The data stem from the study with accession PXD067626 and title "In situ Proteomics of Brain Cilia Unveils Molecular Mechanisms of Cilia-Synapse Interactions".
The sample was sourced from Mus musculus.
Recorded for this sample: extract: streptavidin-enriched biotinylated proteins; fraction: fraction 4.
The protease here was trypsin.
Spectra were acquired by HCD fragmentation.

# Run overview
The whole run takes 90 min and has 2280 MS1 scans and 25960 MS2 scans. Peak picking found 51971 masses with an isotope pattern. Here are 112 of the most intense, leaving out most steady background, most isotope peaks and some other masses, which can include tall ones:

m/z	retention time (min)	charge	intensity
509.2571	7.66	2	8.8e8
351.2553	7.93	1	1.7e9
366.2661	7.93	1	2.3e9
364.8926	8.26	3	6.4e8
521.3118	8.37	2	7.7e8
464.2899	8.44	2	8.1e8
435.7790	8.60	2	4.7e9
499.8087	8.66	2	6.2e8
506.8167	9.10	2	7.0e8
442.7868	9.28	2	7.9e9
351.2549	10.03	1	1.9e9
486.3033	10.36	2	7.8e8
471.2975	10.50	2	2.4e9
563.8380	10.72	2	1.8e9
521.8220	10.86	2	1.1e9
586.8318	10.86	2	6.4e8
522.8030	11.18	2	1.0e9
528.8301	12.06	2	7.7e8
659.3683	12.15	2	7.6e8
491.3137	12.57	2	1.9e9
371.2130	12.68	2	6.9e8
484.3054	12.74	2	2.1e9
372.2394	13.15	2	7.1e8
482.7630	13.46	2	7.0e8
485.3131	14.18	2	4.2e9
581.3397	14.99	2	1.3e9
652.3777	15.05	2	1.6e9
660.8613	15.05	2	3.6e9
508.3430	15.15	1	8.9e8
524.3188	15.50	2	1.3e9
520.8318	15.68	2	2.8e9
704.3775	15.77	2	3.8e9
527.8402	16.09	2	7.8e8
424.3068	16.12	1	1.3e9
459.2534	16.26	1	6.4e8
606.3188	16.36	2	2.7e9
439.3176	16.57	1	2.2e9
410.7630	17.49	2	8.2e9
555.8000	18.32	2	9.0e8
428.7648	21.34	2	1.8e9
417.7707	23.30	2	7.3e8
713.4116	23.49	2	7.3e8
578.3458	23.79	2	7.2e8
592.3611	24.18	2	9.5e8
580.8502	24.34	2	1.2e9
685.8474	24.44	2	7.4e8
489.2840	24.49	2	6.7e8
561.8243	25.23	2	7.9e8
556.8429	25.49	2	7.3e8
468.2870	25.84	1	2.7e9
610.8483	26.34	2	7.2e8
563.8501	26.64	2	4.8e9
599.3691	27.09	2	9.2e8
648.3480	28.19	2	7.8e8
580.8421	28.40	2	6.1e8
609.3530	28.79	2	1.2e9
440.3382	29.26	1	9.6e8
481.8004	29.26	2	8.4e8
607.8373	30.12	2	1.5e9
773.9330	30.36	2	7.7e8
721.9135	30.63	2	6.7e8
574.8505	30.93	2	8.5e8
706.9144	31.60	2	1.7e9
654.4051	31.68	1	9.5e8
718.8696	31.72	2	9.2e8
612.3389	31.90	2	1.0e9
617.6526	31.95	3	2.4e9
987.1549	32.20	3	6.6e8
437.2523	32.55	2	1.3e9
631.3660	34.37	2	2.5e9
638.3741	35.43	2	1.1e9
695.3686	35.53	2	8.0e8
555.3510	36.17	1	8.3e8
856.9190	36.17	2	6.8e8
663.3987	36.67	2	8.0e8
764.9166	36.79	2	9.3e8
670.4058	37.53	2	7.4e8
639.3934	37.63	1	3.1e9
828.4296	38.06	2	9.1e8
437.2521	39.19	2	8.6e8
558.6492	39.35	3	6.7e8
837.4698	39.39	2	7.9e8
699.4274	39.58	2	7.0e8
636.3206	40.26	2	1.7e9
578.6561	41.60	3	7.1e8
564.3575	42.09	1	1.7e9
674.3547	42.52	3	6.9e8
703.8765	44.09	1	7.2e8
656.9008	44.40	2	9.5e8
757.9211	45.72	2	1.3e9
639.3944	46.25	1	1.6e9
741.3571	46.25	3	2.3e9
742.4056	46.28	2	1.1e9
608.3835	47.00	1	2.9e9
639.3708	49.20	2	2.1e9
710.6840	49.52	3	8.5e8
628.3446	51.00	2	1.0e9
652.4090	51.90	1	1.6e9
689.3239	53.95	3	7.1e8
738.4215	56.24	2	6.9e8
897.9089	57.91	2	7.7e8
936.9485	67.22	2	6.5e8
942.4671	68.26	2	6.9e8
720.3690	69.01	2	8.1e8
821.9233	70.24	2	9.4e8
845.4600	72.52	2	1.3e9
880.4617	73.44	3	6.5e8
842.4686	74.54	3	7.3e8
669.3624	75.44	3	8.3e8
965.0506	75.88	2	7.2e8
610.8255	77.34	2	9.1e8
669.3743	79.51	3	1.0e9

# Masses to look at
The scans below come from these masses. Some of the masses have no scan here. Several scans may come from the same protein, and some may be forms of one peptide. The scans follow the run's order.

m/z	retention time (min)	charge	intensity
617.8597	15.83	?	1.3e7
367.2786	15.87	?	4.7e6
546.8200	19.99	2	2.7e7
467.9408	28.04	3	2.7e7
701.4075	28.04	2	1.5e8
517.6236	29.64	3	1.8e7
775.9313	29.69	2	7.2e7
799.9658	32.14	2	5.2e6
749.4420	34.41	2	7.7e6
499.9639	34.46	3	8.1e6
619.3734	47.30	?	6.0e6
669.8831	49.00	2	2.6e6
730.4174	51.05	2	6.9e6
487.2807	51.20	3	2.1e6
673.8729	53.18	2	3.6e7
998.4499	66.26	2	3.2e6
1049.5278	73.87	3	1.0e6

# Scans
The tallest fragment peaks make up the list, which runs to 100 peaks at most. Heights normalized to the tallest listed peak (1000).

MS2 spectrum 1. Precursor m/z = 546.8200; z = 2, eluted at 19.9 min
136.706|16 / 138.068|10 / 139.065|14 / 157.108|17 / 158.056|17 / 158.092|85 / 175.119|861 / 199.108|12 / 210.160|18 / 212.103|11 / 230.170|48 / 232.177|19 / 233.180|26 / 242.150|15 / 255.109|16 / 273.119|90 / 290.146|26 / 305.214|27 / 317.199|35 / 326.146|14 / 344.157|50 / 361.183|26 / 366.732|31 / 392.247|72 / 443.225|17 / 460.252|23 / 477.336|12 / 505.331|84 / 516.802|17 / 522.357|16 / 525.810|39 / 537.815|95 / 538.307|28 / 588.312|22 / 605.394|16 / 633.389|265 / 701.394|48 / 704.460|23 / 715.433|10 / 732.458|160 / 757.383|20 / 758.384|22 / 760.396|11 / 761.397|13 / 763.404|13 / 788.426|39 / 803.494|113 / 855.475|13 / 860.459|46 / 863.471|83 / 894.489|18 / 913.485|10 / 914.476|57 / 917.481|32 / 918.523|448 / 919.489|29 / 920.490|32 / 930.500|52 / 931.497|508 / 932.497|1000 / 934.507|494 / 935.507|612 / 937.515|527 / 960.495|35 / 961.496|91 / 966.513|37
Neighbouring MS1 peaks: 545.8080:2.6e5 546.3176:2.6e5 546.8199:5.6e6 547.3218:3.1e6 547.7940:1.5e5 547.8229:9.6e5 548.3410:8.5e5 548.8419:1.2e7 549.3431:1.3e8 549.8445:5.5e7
Peptide: [TMTpro]-SLQVADR, confident
Protein: Palmitoyl-protein thioesterase ABHD10, mitochondrial (Abhd10, Q6PE15)
Annotation: 175.119 [y1], 290.146 [y2], 361.183 [y3], 460.252 [y4], 588.312 [y5], 701.394 [y6], 392.247 [b1], 505.331 [b2], 633.389 [b3], 732.458 [b4], 803.494 [b5], 918.523 [b6], 157.108 [y1-H2O], 158.092 [y1-NH3], 273.119 [y2-NH3], 344.157 [y3-NH3], 443.225 [y4-NH3], 715.433 [b4-NH3], 477.336 [a2], 605.394 [a3], 704.460 [a4], 537.815 [p-H2O++], 538.307 [p-NH3++], 305.214 [intact tag]

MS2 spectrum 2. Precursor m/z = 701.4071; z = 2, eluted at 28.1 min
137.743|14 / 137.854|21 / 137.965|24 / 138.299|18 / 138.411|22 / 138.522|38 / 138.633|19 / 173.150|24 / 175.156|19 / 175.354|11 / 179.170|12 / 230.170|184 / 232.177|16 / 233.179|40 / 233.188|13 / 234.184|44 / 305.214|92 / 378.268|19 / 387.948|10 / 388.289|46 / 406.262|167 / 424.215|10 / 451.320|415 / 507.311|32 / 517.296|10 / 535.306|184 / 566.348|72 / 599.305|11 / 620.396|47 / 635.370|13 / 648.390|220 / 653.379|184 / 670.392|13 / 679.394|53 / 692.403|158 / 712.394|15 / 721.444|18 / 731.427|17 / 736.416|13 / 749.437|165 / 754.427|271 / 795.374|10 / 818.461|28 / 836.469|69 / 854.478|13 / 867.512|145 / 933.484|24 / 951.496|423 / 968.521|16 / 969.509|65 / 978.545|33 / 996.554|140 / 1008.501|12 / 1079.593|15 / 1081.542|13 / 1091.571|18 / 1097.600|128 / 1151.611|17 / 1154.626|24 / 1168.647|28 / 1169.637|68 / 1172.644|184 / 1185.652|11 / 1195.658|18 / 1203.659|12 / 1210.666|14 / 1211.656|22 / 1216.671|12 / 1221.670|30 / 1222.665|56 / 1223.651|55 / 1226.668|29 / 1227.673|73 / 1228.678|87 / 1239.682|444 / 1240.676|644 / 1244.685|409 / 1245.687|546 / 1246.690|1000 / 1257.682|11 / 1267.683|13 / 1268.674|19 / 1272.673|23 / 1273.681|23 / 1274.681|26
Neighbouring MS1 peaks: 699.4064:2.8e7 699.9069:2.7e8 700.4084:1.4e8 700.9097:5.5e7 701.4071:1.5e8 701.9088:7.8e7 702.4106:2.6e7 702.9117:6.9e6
Peptide: [TMTpro]-TELTSDK[TMTpro], confident
Protein: Syndecan-2 (Sdc2, P43407)
Annotation: 451.320 [y1], 566.348 [y2], 653.379 [y3], 754.427 [y4], 867.512 [y5], 996.554 [y6], 406.262 [b1], 535.306 [b2], 648.390 [b3], 749.437 [b4], 836.469 [b5], 951.496 [b6], 635.370 [y3-H2O], 736.416 [y4-H2O], 978.545 [y6-H2O], 517.296 [b2-H2O], 731.427 [b4-H2O], 818.461 [b5-H2O], 933.484 [b6-H2O], 378.268 [a1], 507.311 [a2], 620.396 [a3], 721.444 [a4], 692.403 [p-H2O++], 305.214 [intact tag]

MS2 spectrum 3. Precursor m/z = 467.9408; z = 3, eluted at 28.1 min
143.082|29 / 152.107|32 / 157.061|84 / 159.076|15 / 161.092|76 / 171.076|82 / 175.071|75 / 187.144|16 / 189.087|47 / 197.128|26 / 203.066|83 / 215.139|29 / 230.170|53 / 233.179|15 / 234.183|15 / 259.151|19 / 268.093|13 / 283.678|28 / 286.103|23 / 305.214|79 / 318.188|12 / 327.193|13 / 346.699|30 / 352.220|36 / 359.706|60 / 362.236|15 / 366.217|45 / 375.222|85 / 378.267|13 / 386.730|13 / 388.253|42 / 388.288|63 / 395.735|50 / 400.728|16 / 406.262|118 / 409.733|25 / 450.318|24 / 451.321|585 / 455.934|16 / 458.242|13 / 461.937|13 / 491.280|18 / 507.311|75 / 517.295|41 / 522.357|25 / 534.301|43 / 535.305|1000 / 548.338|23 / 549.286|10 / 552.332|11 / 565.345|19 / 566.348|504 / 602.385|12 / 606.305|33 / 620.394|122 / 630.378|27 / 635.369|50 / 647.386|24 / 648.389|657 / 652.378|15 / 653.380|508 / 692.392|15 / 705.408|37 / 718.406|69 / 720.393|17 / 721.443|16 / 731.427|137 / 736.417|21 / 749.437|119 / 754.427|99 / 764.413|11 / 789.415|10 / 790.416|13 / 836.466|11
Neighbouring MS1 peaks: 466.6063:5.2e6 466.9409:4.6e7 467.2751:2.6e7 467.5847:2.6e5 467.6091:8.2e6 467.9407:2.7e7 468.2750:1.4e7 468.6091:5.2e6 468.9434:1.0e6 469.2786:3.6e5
The same neutral mass as scan 2, at another charge and at about the same time. Recurring here: that scan's b2, b3, b4, b5, y1, y2, y3 and y4.
Peptide: [TMTpro]-TELTSDK[TMTpro], confident
Protein: Syndecan-2 (Sdc2, P43407)
Annotation: 451.321 [y1], 566.348 [y2], 283.678 [y2++], 653.380 [y3], 327.193 [y3++], 754.427 [y4], 406.262 [b1], 535.305 [b2], 648.389 [b3], 749.437 [b4], 836.466 [b5], 548.338 [y2-H2O], 635.369 [y3-H2O], 318.188 [y3-H2O++], 736.417 [y4-H2O], 517.295 [b2-H2O], 630.378 [b3-H2O], 731.427 [b4-H2O], 378.267 [a1], 507.311 [a2], 620.394 [a3], 721.443 [a4], 461.937 [p-H2O+++], 161.092 [internal TS-CO], 171.076 [internal TS-H2O], 175.071 [internal SD-CO], 187.144 [internal LT-CO], 189.087 [internal TS], 197.128 [internal LT-H2O], 203.066 [internal SD], 215.139 [internal LT], 305.214 [intact tag]

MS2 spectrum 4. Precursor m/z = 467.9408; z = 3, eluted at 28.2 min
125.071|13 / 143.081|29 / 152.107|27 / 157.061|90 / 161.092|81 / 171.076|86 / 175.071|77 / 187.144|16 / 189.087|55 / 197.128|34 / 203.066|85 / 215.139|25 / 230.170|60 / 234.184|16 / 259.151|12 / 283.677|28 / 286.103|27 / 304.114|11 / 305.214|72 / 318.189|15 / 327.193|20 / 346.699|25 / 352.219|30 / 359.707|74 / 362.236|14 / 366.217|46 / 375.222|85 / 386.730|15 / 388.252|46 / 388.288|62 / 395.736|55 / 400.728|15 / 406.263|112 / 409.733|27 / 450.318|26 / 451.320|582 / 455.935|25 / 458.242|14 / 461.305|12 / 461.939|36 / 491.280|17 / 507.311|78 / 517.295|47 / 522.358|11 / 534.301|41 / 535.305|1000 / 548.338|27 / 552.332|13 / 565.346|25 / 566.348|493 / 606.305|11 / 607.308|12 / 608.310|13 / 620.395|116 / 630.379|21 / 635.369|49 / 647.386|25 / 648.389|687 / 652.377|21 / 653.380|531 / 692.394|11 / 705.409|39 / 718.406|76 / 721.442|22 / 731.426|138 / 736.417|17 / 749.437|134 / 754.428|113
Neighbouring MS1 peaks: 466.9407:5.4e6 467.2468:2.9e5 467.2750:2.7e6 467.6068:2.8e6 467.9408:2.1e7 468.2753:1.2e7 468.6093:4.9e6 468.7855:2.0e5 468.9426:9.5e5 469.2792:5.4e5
Same precursor as scan 3 and at about the same time. Recurring here: that scan's b3, b4, y1, y2, y2++, y3, y3++ and y4.
Peptide: [TMTpro]-TELTSDK[TMTpro], confident
Protein: Syndecan-2 (Sdc2, P43407)
Annotation: 451.320 [y1], 566.348 [y2], 283.677 [y2++], 653.380 [y3], 327.193 [y3++], 754.428 [y4], 406.263 [b1], 535.305 [b2], 648.389 [b3], 749.437 [b4], 548.338 [y2-H2O], 635.369 [y3-H2O], 318.189 [y3-H2O++], 736.417 [y4-H2O], 517.295 [b2-H2O], 630.379 [b3-H2O], 731.426 [b4-H2O], 507.311 [a2], 620.395 [a3], 721.442 [a4], 461.939 [p-H2O+++], 161.092 [internal TS-CO], 171.076 [internal TS-H2O], 175.071 [internal SD-CO], 187.144 [internal LT-CO], 189.087 [internal TS], 197.128 [internal LT-H2O], 203.066 [internal SD], 215.139 [internal LT], 286.103 [internal TSD-H2O], 304.114 [internal TSD], 305.214 [intact tag]

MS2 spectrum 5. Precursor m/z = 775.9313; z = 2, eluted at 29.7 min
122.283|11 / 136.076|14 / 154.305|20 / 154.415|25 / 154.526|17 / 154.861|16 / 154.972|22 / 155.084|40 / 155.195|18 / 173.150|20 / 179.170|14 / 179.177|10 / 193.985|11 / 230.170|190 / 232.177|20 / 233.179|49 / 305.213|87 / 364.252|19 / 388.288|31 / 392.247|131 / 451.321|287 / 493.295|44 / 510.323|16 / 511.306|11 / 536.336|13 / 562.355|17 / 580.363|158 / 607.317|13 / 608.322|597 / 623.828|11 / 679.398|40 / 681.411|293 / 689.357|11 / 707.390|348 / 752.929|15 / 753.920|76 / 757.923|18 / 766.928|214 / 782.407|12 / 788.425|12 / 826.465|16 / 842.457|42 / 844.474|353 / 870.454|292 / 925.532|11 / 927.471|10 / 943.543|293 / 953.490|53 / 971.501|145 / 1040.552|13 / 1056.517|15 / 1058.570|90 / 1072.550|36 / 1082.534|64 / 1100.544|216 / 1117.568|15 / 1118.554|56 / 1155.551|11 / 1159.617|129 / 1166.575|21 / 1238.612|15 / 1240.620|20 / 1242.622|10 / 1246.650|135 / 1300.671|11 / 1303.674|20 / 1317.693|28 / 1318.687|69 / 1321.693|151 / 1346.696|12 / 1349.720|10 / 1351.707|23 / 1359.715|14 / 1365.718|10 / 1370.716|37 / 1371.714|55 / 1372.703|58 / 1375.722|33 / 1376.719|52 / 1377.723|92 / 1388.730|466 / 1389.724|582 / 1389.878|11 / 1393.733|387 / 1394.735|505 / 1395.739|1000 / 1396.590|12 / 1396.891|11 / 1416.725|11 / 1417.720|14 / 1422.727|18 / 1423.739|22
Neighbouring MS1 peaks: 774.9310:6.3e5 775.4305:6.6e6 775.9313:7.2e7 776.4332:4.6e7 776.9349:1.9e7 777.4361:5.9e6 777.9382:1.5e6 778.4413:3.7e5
Peptide: [TMTpro]-STDVYTEK[TMTpro], confident
Protein: Syndecan-2 (Sdc2, P43407)
Annotation: 451.321 [y1], 580.363 [y2], 681.411 [y3], 844.474 [y4], 943.543 [y5], 1058.570 [y6], 1159.617 [y7], 392.247 [b1], 493.295 [b2], 608.322 [b3], 707.390 [b4], 870.454 [b5], 971.501 [b6], 1100.544 [b7], 562.355 [y2-H2O], 826.465 [y4-H2O], 925.532 [y5-H2O], 1040.552 [y6-H2O], 953.490 [b6-H2O], 1082.534 [b7-H2O], 364.252 [a1], 679.398 [a4], 842.457 [a5], 1072.550 [a7], 766.928 [p-H2O++], 136.076 [imm(Y)], 305.213 [intact tag]

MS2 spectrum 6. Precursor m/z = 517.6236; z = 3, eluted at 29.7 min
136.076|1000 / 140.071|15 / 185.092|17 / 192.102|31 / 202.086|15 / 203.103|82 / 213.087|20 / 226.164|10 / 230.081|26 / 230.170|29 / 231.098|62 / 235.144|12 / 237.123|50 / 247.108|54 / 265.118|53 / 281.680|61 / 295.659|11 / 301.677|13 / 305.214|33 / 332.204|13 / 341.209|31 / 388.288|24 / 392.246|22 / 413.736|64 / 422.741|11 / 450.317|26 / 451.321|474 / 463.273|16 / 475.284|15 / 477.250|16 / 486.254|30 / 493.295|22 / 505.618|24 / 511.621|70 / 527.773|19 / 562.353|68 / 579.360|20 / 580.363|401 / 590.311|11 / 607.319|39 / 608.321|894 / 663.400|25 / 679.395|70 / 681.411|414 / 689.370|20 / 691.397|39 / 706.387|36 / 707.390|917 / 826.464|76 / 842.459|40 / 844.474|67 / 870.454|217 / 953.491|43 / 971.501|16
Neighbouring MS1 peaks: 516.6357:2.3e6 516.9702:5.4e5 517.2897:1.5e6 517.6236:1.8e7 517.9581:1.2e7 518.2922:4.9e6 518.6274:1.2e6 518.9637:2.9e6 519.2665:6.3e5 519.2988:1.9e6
Same neutral mass as scan 5, at another charge and at about the same time. Shared peaks include scan 5's b3, b4, b5, b6, y1, y2, y3 and y4.
Peptide: [TMTpro]-STDVYTEK[TMTpro], confident
Protein: Syndecan-2 (Sdc2, P43407)
Annotation: 451.321 [y1], 226.164 [y1++], 580.363 [y2], 681.411 [y3], 341.209 [y3++], 844.474 [y4], 422.741 [y4++], 392.246 [b1], 493.295 [b2], 608.321 [b3], 707.390 [b4], 870.454 [b5], 971.501 [b6], 562.353 [y2-H2O], 281.680 [y2-H2O++], 663.400 [y3-H2O], 332.204 [y3-H2O++], 826.464 [y4-H2O], 413.736 [y4-H2O++], 463.273 [y5-H2O++], 475.284 [b2-H2O], 590.311 [b3-H2O], 953.491 [b6-H2O], 679.395 [a4], 842.459 [a5], 511.621 [p-H2O+++], 203.103 [internal TE-CO], 213.087 [internal TE-H2O], 231.098 [internal TE], 237.123 [internal YT-CO], 247.108 [internal YT-H2O], 265.118 [internal YT], 136.076 [imm(Y)], 305.214 [intact tag]

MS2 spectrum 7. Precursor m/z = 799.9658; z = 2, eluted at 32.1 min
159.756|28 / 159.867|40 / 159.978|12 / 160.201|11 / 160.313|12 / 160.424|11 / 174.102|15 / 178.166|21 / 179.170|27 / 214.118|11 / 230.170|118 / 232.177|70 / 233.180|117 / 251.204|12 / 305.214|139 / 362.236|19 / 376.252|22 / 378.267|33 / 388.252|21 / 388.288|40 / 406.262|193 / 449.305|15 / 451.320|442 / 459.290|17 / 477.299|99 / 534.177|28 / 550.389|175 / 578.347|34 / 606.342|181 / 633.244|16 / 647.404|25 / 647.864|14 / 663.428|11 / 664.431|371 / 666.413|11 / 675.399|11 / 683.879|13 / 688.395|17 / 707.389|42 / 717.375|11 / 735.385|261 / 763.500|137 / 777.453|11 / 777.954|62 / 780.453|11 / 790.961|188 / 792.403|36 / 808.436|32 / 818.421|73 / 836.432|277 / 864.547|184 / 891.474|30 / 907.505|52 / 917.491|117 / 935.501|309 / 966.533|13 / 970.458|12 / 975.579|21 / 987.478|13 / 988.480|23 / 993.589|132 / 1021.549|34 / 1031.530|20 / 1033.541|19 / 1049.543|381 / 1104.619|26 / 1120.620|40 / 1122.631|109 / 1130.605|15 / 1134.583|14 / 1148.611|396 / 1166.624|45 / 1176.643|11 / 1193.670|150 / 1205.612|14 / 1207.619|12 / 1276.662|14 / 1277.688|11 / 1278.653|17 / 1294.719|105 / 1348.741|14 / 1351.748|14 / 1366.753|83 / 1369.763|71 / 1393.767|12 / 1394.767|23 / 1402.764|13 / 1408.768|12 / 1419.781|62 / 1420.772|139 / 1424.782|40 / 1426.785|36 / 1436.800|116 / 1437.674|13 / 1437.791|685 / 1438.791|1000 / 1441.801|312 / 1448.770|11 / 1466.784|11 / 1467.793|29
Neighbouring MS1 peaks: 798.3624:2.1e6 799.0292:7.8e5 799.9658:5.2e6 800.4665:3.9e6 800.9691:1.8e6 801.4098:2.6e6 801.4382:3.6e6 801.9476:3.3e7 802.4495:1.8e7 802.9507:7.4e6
Peptide: [TMTpro]-TAEETVNVK[TMTpro], confident
Protein: WD repeat-containing protein 47 (Wdr47, Q8CGF6)
Annotation: 451.320 [y1], 550.389 [y2], 664.431 [y3], 763.500 [y4], 864.547 [y5], 993.589 [y6], 1122.631 [y7], 1193.670 [y8], 406.262 [b1], 477.299 [b2], 606.342 [b3], 735.385 [b4], 836.432 [b5], 935.501 [b6], 1049.543 [b7], 1148.611 [b8], 647.404 [y3-NH3], 975.579 [y6-H2O], 1104.619 [y7-H2O], 1176.643 [y8-NH3], 459.290 [b2-H2O], 717.375 [b4-H2O], 818.421 [b5-H2O], 917.491 [b6-H2O], 1031.530 [b7-H2O], 1130.605 [b8-H2O], 378.267 [a1], 449.305 [a2], 578.347 [a3], 707.389 [a4], 808.436 [a5], 907.505 [a6], 1021.549 [a7], 1120.620 [a8], 790.961 [p-H2O++], 214.118 [internal VN], 305.214 [intact tag]

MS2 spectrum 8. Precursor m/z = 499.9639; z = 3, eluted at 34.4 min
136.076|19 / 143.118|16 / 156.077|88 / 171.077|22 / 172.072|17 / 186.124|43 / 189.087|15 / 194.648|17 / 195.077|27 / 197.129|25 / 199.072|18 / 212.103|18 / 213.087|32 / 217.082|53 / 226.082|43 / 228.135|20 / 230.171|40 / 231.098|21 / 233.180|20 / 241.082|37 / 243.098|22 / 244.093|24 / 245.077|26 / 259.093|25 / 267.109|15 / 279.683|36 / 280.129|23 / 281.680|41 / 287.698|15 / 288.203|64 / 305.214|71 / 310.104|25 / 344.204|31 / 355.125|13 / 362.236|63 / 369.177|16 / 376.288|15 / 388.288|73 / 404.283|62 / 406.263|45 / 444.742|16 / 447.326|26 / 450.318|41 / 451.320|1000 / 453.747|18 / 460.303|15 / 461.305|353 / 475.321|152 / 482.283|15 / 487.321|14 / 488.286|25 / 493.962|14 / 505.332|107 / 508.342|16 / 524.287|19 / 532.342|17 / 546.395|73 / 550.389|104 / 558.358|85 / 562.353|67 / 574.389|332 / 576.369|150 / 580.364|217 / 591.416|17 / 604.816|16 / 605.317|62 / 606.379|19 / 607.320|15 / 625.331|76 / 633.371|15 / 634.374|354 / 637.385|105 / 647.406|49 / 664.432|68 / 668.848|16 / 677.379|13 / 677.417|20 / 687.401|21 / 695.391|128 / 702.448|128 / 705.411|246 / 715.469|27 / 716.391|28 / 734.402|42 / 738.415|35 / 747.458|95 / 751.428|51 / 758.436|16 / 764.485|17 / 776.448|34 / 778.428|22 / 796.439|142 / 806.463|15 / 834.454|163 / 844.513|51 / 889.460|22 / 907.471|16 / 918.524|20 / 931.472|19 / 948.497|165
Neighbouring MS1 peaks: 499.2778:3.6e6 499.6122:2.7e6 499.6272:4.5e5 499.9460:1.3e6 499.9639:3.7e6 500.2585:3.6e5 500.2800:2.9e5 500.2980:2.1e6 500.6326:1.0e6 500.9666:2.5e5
Peptide: [TMTpro]-VGIQTDEK[TMTpro], fairly confident
Protein: Glutathione reductase, mitochondrial (Gsr, P47791)
Annotation: 451.320 [y1], 580.364 [y2], 695.391 [y3], 796.439 [y4], 404.283 [b1], 461.305 [b2], 574.389 [b3], 702.448 [b4], 918.524 [b6], 562.353 [y2-H2O], 281.680 [y2-H2O++], 677.379 [y3-H2O], 778.428 [y4-H2O], 907.471 [y5-NH3], 453.747 [y5-H2O++], 376.288 [a1], 546.395 [a3], 493.962 [p-H2O+++], 189.087 [internal TD-CO], 199.072 [internal TD-H2O], 217.082 [internal TD], 245.077 [internal DE], 305.214 [intact tag]
Probable co-eluting peptide: [TMTpro]-GLTEENVK[TMTpro], 3+, precursor 499.96. Ions: 475.321 [b2], 550.389 [y2], 576.369 [b3], 664.432 [y3], 705.411 [b4], 834.454 [b5], 948.497 [b6]

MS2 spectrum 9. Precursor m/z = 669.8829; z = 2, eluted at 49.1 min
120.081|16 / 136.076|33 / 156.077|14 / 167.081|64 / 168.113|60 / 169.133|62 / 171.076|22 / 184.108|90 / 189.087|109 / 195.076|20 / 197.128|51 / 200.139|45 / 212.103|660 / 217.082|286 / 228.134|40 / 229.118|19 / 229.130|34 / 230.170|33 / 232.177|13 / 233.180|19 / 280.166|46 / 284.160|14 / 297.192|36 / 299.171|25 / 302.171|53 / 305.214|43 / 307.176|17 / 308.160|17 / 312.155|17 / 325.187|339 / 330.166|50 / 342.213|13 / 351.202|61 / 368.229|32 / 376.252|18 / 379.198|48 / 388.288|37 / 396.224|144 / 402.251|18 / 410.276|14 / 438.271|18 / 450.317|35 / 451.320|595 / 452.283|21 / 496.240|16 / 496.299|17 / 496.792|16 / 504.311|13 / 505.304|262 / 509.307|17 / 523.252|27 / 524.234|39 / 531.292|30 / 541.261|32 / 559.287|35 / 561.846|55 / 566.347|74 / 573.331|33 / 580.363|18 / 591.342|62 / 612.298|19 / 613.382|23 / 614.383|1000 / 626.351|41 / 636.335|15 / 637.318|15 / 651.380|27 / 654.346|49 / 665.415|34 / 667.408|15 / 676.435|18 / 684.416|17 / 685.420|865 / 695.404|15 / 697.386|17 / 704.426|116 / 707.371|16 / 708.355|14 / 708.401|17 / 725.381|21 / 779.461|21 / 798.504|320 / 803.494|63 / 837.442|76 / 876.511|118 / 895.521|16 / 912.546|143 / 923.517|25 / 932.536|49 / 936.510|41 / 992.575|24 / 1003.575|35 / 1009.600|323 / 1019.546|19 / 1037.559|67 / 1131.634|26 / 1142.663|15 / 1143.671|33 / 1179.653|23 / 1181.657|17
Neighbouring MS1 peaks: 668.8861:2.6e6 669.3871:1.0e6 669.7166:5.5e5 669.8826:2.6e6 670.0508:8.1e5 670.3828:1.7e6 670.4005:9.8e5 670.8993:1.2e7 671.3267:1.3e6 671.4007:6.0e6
Peptide: SELPNLAYK[TMTpro], confident
Protein: Palmitoyl-protein thioesterase ABHD10, mitochondrial (Abhd10, Q6PE15)
Annotation: 451.320 [y1], 614.383 [y2], 685.420 [y3], 798.504 [y4], 912.546 [y5], 1009.600 [y6], 505.304 [y6++], 561.846 [y7++], 217.082 [b2], 330.166 [b3], 541.261 [b5], 654.346 [b6], 725.381 [b7], 667.408 [y3-H2O], 895.521 [y5-NH3], 992.575 [y6-NH3], 496.792 [y6-NH3++], 312.155 [b3-H2O], 523.252 [b5-H2O], 524.234 [b5-NH3], 636.335 [b6-H2O], 637.318 [b6-NH3], 707.371 [b7-H2O], 708.355 [b7-NH3], 189.087 [a2], 302.171 [a3], 626.351 [a6], 697.386 [a7], 184.108 [internal PN-CO], 200.139 [internal NL-CO], 212.103 [internal PN], 228.134 [internal NL], 299.171 [internal NLA], 325.187 [internal LPN], 396.224 [internal PNLA], 438.271 [internal LPNL], 559.287 [internal PNLAY], 136.076 [imm(Y)], 305.214 [intact tag]

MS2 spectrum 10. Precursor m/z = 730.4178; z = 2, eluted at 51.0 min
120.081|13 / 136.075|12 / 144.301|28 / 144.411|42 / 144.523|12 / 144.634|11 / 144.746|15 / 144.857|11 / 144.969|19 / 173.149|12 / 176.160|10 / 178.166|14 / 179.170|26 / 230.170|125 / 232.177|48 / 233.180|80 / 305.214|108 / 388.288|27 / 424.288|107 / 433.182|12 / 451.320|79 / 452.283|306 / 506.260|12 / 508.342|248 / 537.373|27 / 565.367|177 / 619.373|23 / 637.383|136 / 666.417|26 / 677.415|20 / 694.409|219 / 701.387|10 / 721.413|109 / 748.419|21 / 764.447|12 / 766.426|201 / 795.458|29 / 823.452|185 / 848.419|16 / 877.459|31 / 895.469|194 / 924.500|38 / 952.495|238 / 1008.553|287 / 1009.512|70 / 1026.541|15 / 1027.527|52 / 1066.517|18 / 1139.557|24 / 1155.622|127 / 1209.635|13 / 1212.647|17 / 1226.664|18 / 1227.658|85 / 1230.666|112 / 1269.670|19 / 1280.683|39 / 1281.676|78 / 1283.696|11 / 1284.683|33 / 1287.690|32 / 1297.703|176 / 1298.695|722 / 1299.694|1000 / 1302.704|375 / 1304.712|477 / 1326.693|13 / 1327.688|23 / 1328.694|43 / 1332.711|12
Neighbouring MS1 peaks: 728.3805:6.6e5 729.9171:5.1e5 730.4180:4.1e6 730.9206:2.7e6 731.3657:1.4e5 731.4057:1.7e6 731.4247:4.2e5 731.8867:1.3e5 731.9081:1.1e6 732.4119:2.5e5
Peptide: [TMTpro]-FLEEEGK[TMTpro], confident
Protein: Threonine synthase-like 1 (Thnsl1, Q8BH55)
Annotation: 451.320 [y1], 508.342 [y2], 637.383 [y3], 766.426 [y4], 895.469 [y5], 1008.553 [y6], 452.283 [b1], 565.367 [b2], 694.409 [b3], 823.452 [b4], 952.495 [b5], 1009.512 [b6], 619.373 [y3-H2O], 748.419 [y4-H2O], 877.459 [y5-H2O], 424.288 [a1], 537.373 [a2], 666.417 [a3], 795.458 [a4], 924.500 [a5], 721.413 [p-H2O++], 120.081 [imm(F)], 305.214 [intact tag]

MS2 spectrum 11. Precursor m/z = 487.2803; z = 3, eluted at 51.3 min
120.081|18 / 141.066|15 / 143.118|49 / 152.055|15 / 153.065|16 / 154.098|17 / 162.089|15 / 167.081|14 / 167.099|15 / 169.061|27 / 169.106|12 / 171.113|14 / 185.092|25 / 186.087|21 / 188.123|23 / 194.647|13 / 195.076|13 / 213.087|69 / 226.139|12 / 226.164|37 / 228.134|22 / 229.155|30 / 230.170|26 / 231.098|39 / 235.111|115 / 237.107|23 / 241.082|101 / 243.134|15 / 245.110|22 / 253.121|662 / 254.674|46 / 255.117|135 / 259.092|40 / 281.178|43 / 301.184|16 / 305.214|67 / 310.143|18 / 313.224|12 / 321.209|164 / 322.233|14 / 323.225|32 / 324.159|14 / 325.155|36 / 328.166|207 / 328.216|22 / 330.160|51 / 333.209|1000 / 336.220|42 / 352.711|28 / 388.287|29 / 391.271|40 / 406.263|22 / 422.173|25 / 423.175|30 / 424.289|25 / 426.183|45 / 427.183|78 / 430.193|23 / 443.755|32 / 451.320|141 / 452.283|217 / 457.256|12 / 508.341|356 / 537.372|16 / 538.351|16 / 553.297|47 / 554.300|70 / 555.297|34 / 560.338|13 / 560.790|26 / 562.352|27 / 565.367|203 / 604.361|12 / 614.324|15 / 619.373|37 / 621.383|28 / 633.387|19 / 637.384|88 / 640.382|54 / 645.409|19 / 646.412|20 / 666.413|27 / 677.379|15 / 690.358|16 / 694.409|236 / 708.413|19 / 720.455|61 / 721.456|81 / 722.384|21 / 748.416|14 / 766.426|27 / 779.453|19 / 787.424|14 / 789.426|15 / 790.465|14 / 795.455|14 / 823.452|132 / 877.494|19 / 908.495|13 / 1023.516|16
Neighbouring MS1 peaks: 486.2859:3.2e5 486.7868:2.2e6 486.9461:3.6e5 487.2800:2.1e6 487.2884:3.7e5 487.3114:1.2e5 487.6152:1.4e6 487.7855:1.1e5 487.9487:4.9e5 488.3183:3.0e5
Same neutral mass as scan 10, at another charge and at about the same time. Recurring here: that scan's b1, b2, b3, b4, y1, y2, y3 and y4.
Peptide: [TMTpro]-FLEEEGK[TMTpro], confident
Protein: Threonine synthase-like 1 (Thnsl1, Q8BH55)
Annotation: 451.320 [y1], 226.164 [y1++], 508.341 [y2], 254.674 [y2++], 637.384 [y3], 766.426 [y4], 452.283 [b1], 565.367 [b2], 694.409 [b3], 823.452 [b4], 619.373 [y3-H2O], 748.416 [y4-H2O], 424.289 [a1], 537.372 [a2], 666.413 [a3], 795.455 [a4], 120.081 [imm(F)], 305.214 [intact tag]

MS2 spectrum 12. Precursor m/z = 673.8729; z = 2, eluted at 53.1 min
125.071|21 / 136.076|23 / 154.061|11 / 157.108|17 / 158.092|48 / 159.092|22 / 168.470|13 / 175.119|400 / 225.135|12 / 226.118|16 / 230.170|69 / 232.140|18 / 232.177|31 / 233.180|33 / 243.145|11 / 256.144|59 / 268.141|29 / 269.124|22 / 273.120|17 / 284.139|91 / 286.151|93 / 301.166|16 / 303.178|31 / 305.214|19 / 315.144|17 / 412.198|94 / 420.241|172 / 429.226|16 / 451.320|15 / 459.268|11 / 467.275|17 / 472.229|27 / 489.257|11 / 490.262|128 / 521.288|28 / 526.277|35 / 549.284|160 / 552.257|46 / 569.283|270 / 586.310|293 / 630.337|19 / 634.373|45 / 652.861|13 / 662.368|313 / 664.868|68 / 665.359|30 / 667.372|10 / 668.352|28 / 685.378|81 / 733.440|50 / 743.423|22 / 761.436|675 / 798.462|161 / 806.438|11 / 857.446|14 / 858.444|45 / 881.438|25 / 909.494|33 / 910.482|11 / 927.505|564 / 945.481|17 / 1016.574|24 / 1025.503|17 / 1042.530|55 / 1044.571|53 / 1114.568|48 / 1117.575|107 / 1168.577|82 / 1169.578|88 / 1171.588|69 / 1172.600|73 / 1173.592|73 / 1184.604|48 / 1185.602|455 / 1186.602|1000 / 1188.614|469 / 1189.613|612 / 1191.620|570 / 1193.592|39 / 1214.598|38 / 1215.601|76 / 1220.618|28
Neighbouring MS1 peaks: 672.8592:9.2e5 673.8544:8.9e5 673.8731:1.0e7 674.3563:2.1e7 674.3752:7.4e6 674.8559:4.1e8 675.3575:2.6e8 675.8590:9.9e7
Peptide: [TMTpro]-DEIVPWQR, confident
Protein: Palmitoyl-protein thioesterase ABHD10, mitochondrial (Abhd10, Q6PE15)
Annotation: 175.119 [y1], 303.178 [y2], 489.257 [y3], 586.310 [y4], 685.378 [y5], 798.462 [y6], 927.505 [y7], 420.241 [b1], 549.284 [b2], 662.368 [b3], 761.436 [b4], 1044.571 [b6], 157.108 [y1-H2O], 158.092 [y1-NH3], 286.151 [y2-NH3], 472.229 [y3-NH3], 569.283 [y4-NH3], 668.352 [y5-NH3], 909.494 [y7-H2O], 910.482 [y7-NH3], 743.423 [b4-H2O], 521.288 [a2], 634.373 [a3], 733.440 [a4], 1016.574 [a6], 664.868 [p-H2O++], 665.359 [p-NH3++], 256.144 [internal PW-CO], 284.139 [internal PW], 315.144 [internal WQ], 412.198 [internal PWQ], 159.092 [imm(W)], 305.214 [intact tag]

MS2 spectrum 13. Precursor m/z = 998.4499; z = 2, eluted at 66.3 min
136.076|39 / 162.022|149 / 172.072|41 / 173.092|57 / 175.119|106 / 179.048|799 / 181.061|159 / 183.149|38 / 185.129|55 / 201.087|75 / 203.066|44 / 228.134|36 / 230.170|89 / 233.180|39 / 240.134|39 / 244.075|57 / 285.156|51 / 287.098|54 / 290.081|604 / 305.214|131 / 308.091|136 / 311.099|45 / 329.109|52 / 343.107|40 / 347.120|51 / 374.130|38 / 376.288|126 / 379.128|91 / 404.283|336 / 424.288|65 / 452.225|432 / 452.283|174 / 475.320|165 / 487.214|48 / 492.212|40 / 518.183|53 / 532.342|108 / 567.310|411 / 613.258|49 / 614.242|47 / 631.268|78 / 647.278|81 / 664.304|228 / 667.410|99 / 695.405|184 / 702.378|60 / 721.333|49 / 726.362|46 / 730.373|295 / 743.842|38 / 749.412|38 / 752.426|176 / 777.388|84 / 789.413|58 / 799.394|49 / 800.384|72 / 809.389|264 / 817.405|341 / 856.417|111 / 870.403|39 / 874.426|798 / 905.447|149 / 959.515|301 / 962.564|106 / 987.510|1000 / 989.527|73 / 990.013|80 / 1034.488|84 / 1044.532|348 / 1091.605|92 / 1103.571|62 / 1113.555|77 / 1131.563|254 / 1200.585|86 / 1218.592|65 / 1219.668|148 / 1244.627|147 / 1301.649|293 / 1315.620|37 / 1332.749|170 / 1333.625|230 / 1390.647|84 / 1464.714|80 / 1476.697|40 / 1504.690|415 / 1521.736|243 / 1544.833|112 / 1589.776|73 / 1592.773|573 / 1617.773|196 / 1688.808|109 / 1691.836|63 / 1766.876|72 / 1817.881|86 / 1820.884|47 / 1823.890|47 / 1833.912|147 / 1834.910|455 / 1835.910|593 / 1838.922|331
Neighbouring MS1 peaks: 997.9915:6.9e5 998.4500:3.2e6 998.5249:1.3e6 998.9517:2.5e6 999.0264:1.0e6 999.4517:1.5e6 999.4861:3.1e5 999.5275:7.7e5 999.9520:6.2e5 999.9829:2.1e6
Peptide: [TMTpro]-FDYSGIGSSDGNLAEC[Carbamidomethyl], confident
Protein: Palmitoyl-protein thioesterase ABHD10, mitochondrial (Abhd10, Q6PE15)
Annotation: 179.048 [y1], 308.091 [y2], 379.128 [y3], 492.212 [y4], 452.283 [b1], 567.310 [b2], 730.373 [b3], 817.405 [b4], 874.426 [b5], 987.510 [b6], 1044.532 [b7], 1131.563 [b8], 1218.592 [b9], 1333.625 [b10], 1390.647 [b11], 1504.690 [b12], 1617.773 [b13], 1688.808 [b14], 290.081 [y2-H2O], 799.394 [b4-H2O], 856.417 [b5-H2O], 1113.555 [b8-H2O], 1200.585 [b9-H2O], 1315.620 [b10-H2O], 424.288 [a1], 702.378 [a3], 789.413 [a4], 959.515 [a6], 1103.571 [a8], 1476.697 [a12], 1589.776 [a13], 172.072 [internal GN], 173.092 [internal AE-CO], 185.129 [internal LA], 201.087 [internal AE], 203.066 [internal SD], 228.134 [internal NL], 285.156 [internal GNL], 287.098 [internal DGN], 347.120 [internal GSSD], 374.130 [internal SDGN], 136.076 [imm(Y)], 305.214 [intact tag]

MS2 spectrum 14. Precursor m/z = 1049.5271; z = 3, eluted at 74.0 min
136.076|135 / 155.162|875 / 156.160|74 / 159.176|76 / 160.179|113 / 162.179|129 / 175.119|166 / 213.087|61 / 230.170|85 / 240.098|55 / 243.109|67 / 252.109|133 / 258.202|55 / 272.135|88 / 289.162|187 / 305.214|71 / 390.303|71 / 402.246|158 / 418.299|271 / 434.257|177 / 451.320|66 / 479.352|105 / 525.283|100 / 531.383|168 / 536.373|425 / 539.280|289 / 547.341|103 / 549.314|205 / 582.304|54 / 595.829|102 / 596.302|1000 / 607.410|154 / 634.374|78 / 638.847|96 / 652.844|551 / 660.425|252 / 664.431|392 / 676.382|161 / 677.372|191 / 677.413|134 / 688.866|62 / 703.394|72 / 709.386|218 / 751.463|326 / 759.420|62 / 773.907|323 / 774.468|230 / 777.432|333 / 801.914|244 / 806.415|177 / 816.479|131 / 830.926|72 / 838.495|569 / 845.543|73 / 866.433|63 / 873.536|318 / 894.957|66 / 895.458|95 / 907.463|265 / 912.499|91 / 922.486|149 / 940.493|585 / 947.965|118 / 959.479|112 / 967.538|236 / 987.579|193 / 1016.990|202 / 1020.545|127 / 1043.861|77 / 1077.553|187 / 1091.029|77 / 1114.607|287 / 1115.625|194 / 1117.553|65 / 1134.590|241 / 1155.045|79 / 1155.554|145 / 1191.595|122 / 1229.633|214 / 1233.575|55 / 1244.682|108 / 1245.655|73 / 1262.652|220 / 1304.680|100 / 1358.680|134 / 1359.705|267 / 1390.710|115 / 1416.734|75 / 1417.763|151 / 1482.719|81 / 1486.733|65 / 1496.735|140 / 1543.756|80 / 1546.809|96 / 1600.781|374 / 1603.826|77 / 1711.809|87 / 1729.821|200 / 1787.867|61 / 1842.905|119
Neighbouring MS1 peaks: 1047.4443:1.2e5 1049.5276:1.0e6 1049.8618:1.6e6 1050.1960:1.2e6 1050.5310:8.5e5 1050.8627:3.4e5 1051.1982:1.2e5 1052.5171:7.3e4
Peptide: [TMTpro]-LLEGGVNQEDGPDQQQNLTEQFLNR, confident
Protein: WD repeat-containing protein 47 (Wdr47, Q8CGF6)
Annotation: 175.119 [y1], 289.162 [y2], 402.246 [y3], 549.314 [y4], 677.372 [y5], 806.415 [y6], 907.463 [y7], 1020.545 [y8], 1134.590 [y9], 1262.652 [y10], 1390.710 [y11], 1787.867 [y15], 418.299 [b1], 531.383 [b2], 660.425 [b3], 774.468 [b5], 873.536 [b6], 987.579 [b7], 1244.682 [b9], 1359.705 [b10], 1416.734 [b11], 272.135 [y2-NH3], 1117.553 [y9-NH3], 390.303 [a1], 845.543 [a6], 1043.861 [p-NH3+++], 305.214 [intact tag]

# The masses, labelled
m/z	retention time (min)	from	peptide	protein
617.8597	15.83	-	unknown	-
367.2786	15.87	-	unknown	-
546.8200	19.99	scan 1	[TMTpro]-SLQVADR	Abhd10
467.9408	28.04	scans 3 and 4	[TMTpro]-TELTSDK[TMTpro]	Sdc2
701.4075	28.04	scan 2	[TMTpro]-TELTSDK[TMTpro]	Sdc2
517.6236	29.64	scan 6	[TMTpro]-STDVYTEK[TMTpro]	Sdc2
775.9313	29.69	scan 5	[TMTpro]-STDVYTEK[TMTpro]	Sdc2
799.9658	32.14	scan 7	[TMTpro]-TAEETVNVK[TMTpro]	Wdr47
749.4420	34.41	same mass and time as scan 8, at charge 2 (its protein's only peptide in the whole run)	[TMTpro]-VGIQTDEK[TMTpro]	Gsr (rests on one peptide)
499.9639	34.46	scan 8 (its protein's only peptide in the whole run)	[TMTpro]-VGIQTDEK[TMTpro]	Gsr (rests on one peptide)
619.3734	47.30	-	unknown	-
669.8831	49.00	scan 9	SELPNLAYK[TMTpro]	Abhd10
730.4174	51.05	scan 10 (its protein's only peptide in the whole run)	[TMTpro]-FLEEEGK[TMTpro]	Thnsl1 (rests on one peptide)
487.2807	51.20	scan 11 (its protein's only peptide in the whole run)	[TMTpro]-FLEEEGK[TMTpro]	Thnsl1 (rests on one peptide)
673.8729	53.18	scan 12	[TMTpro]-DEIVPWQR	Abhd10
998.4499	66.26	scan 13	[TMTpro]-FDYSGIGSSDGNLAEC[Carbamidomethyl]	Abhd10
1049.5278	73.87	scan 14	[TMTpro]-LLEGGVNQEDGPDQQQNLTEQFLNR	Wdr47

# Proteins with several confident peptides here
- Scans 1, 9, 12 and 13: 4 peptides of Palmitoyl-protein thioesterase ABHD10, mitochondrial (Abhd10, Q6PE15). These scans cover residues 52-60, 101-116 and 240-254 of its 297 residues.
- Scans 2, 3, 4, 5 and 6: 2 peptides of Syndecan-2 (Sdc2, P43407). These scans cover residues 22-28 and 128-135 of its 202 residues.
- Scans 7 and 14: 2 peptides of WD repeat-containing protein 47 (Wdr47, Q8CGF6). These scans cover residues 2-10 and 455-479 of its 920 residues.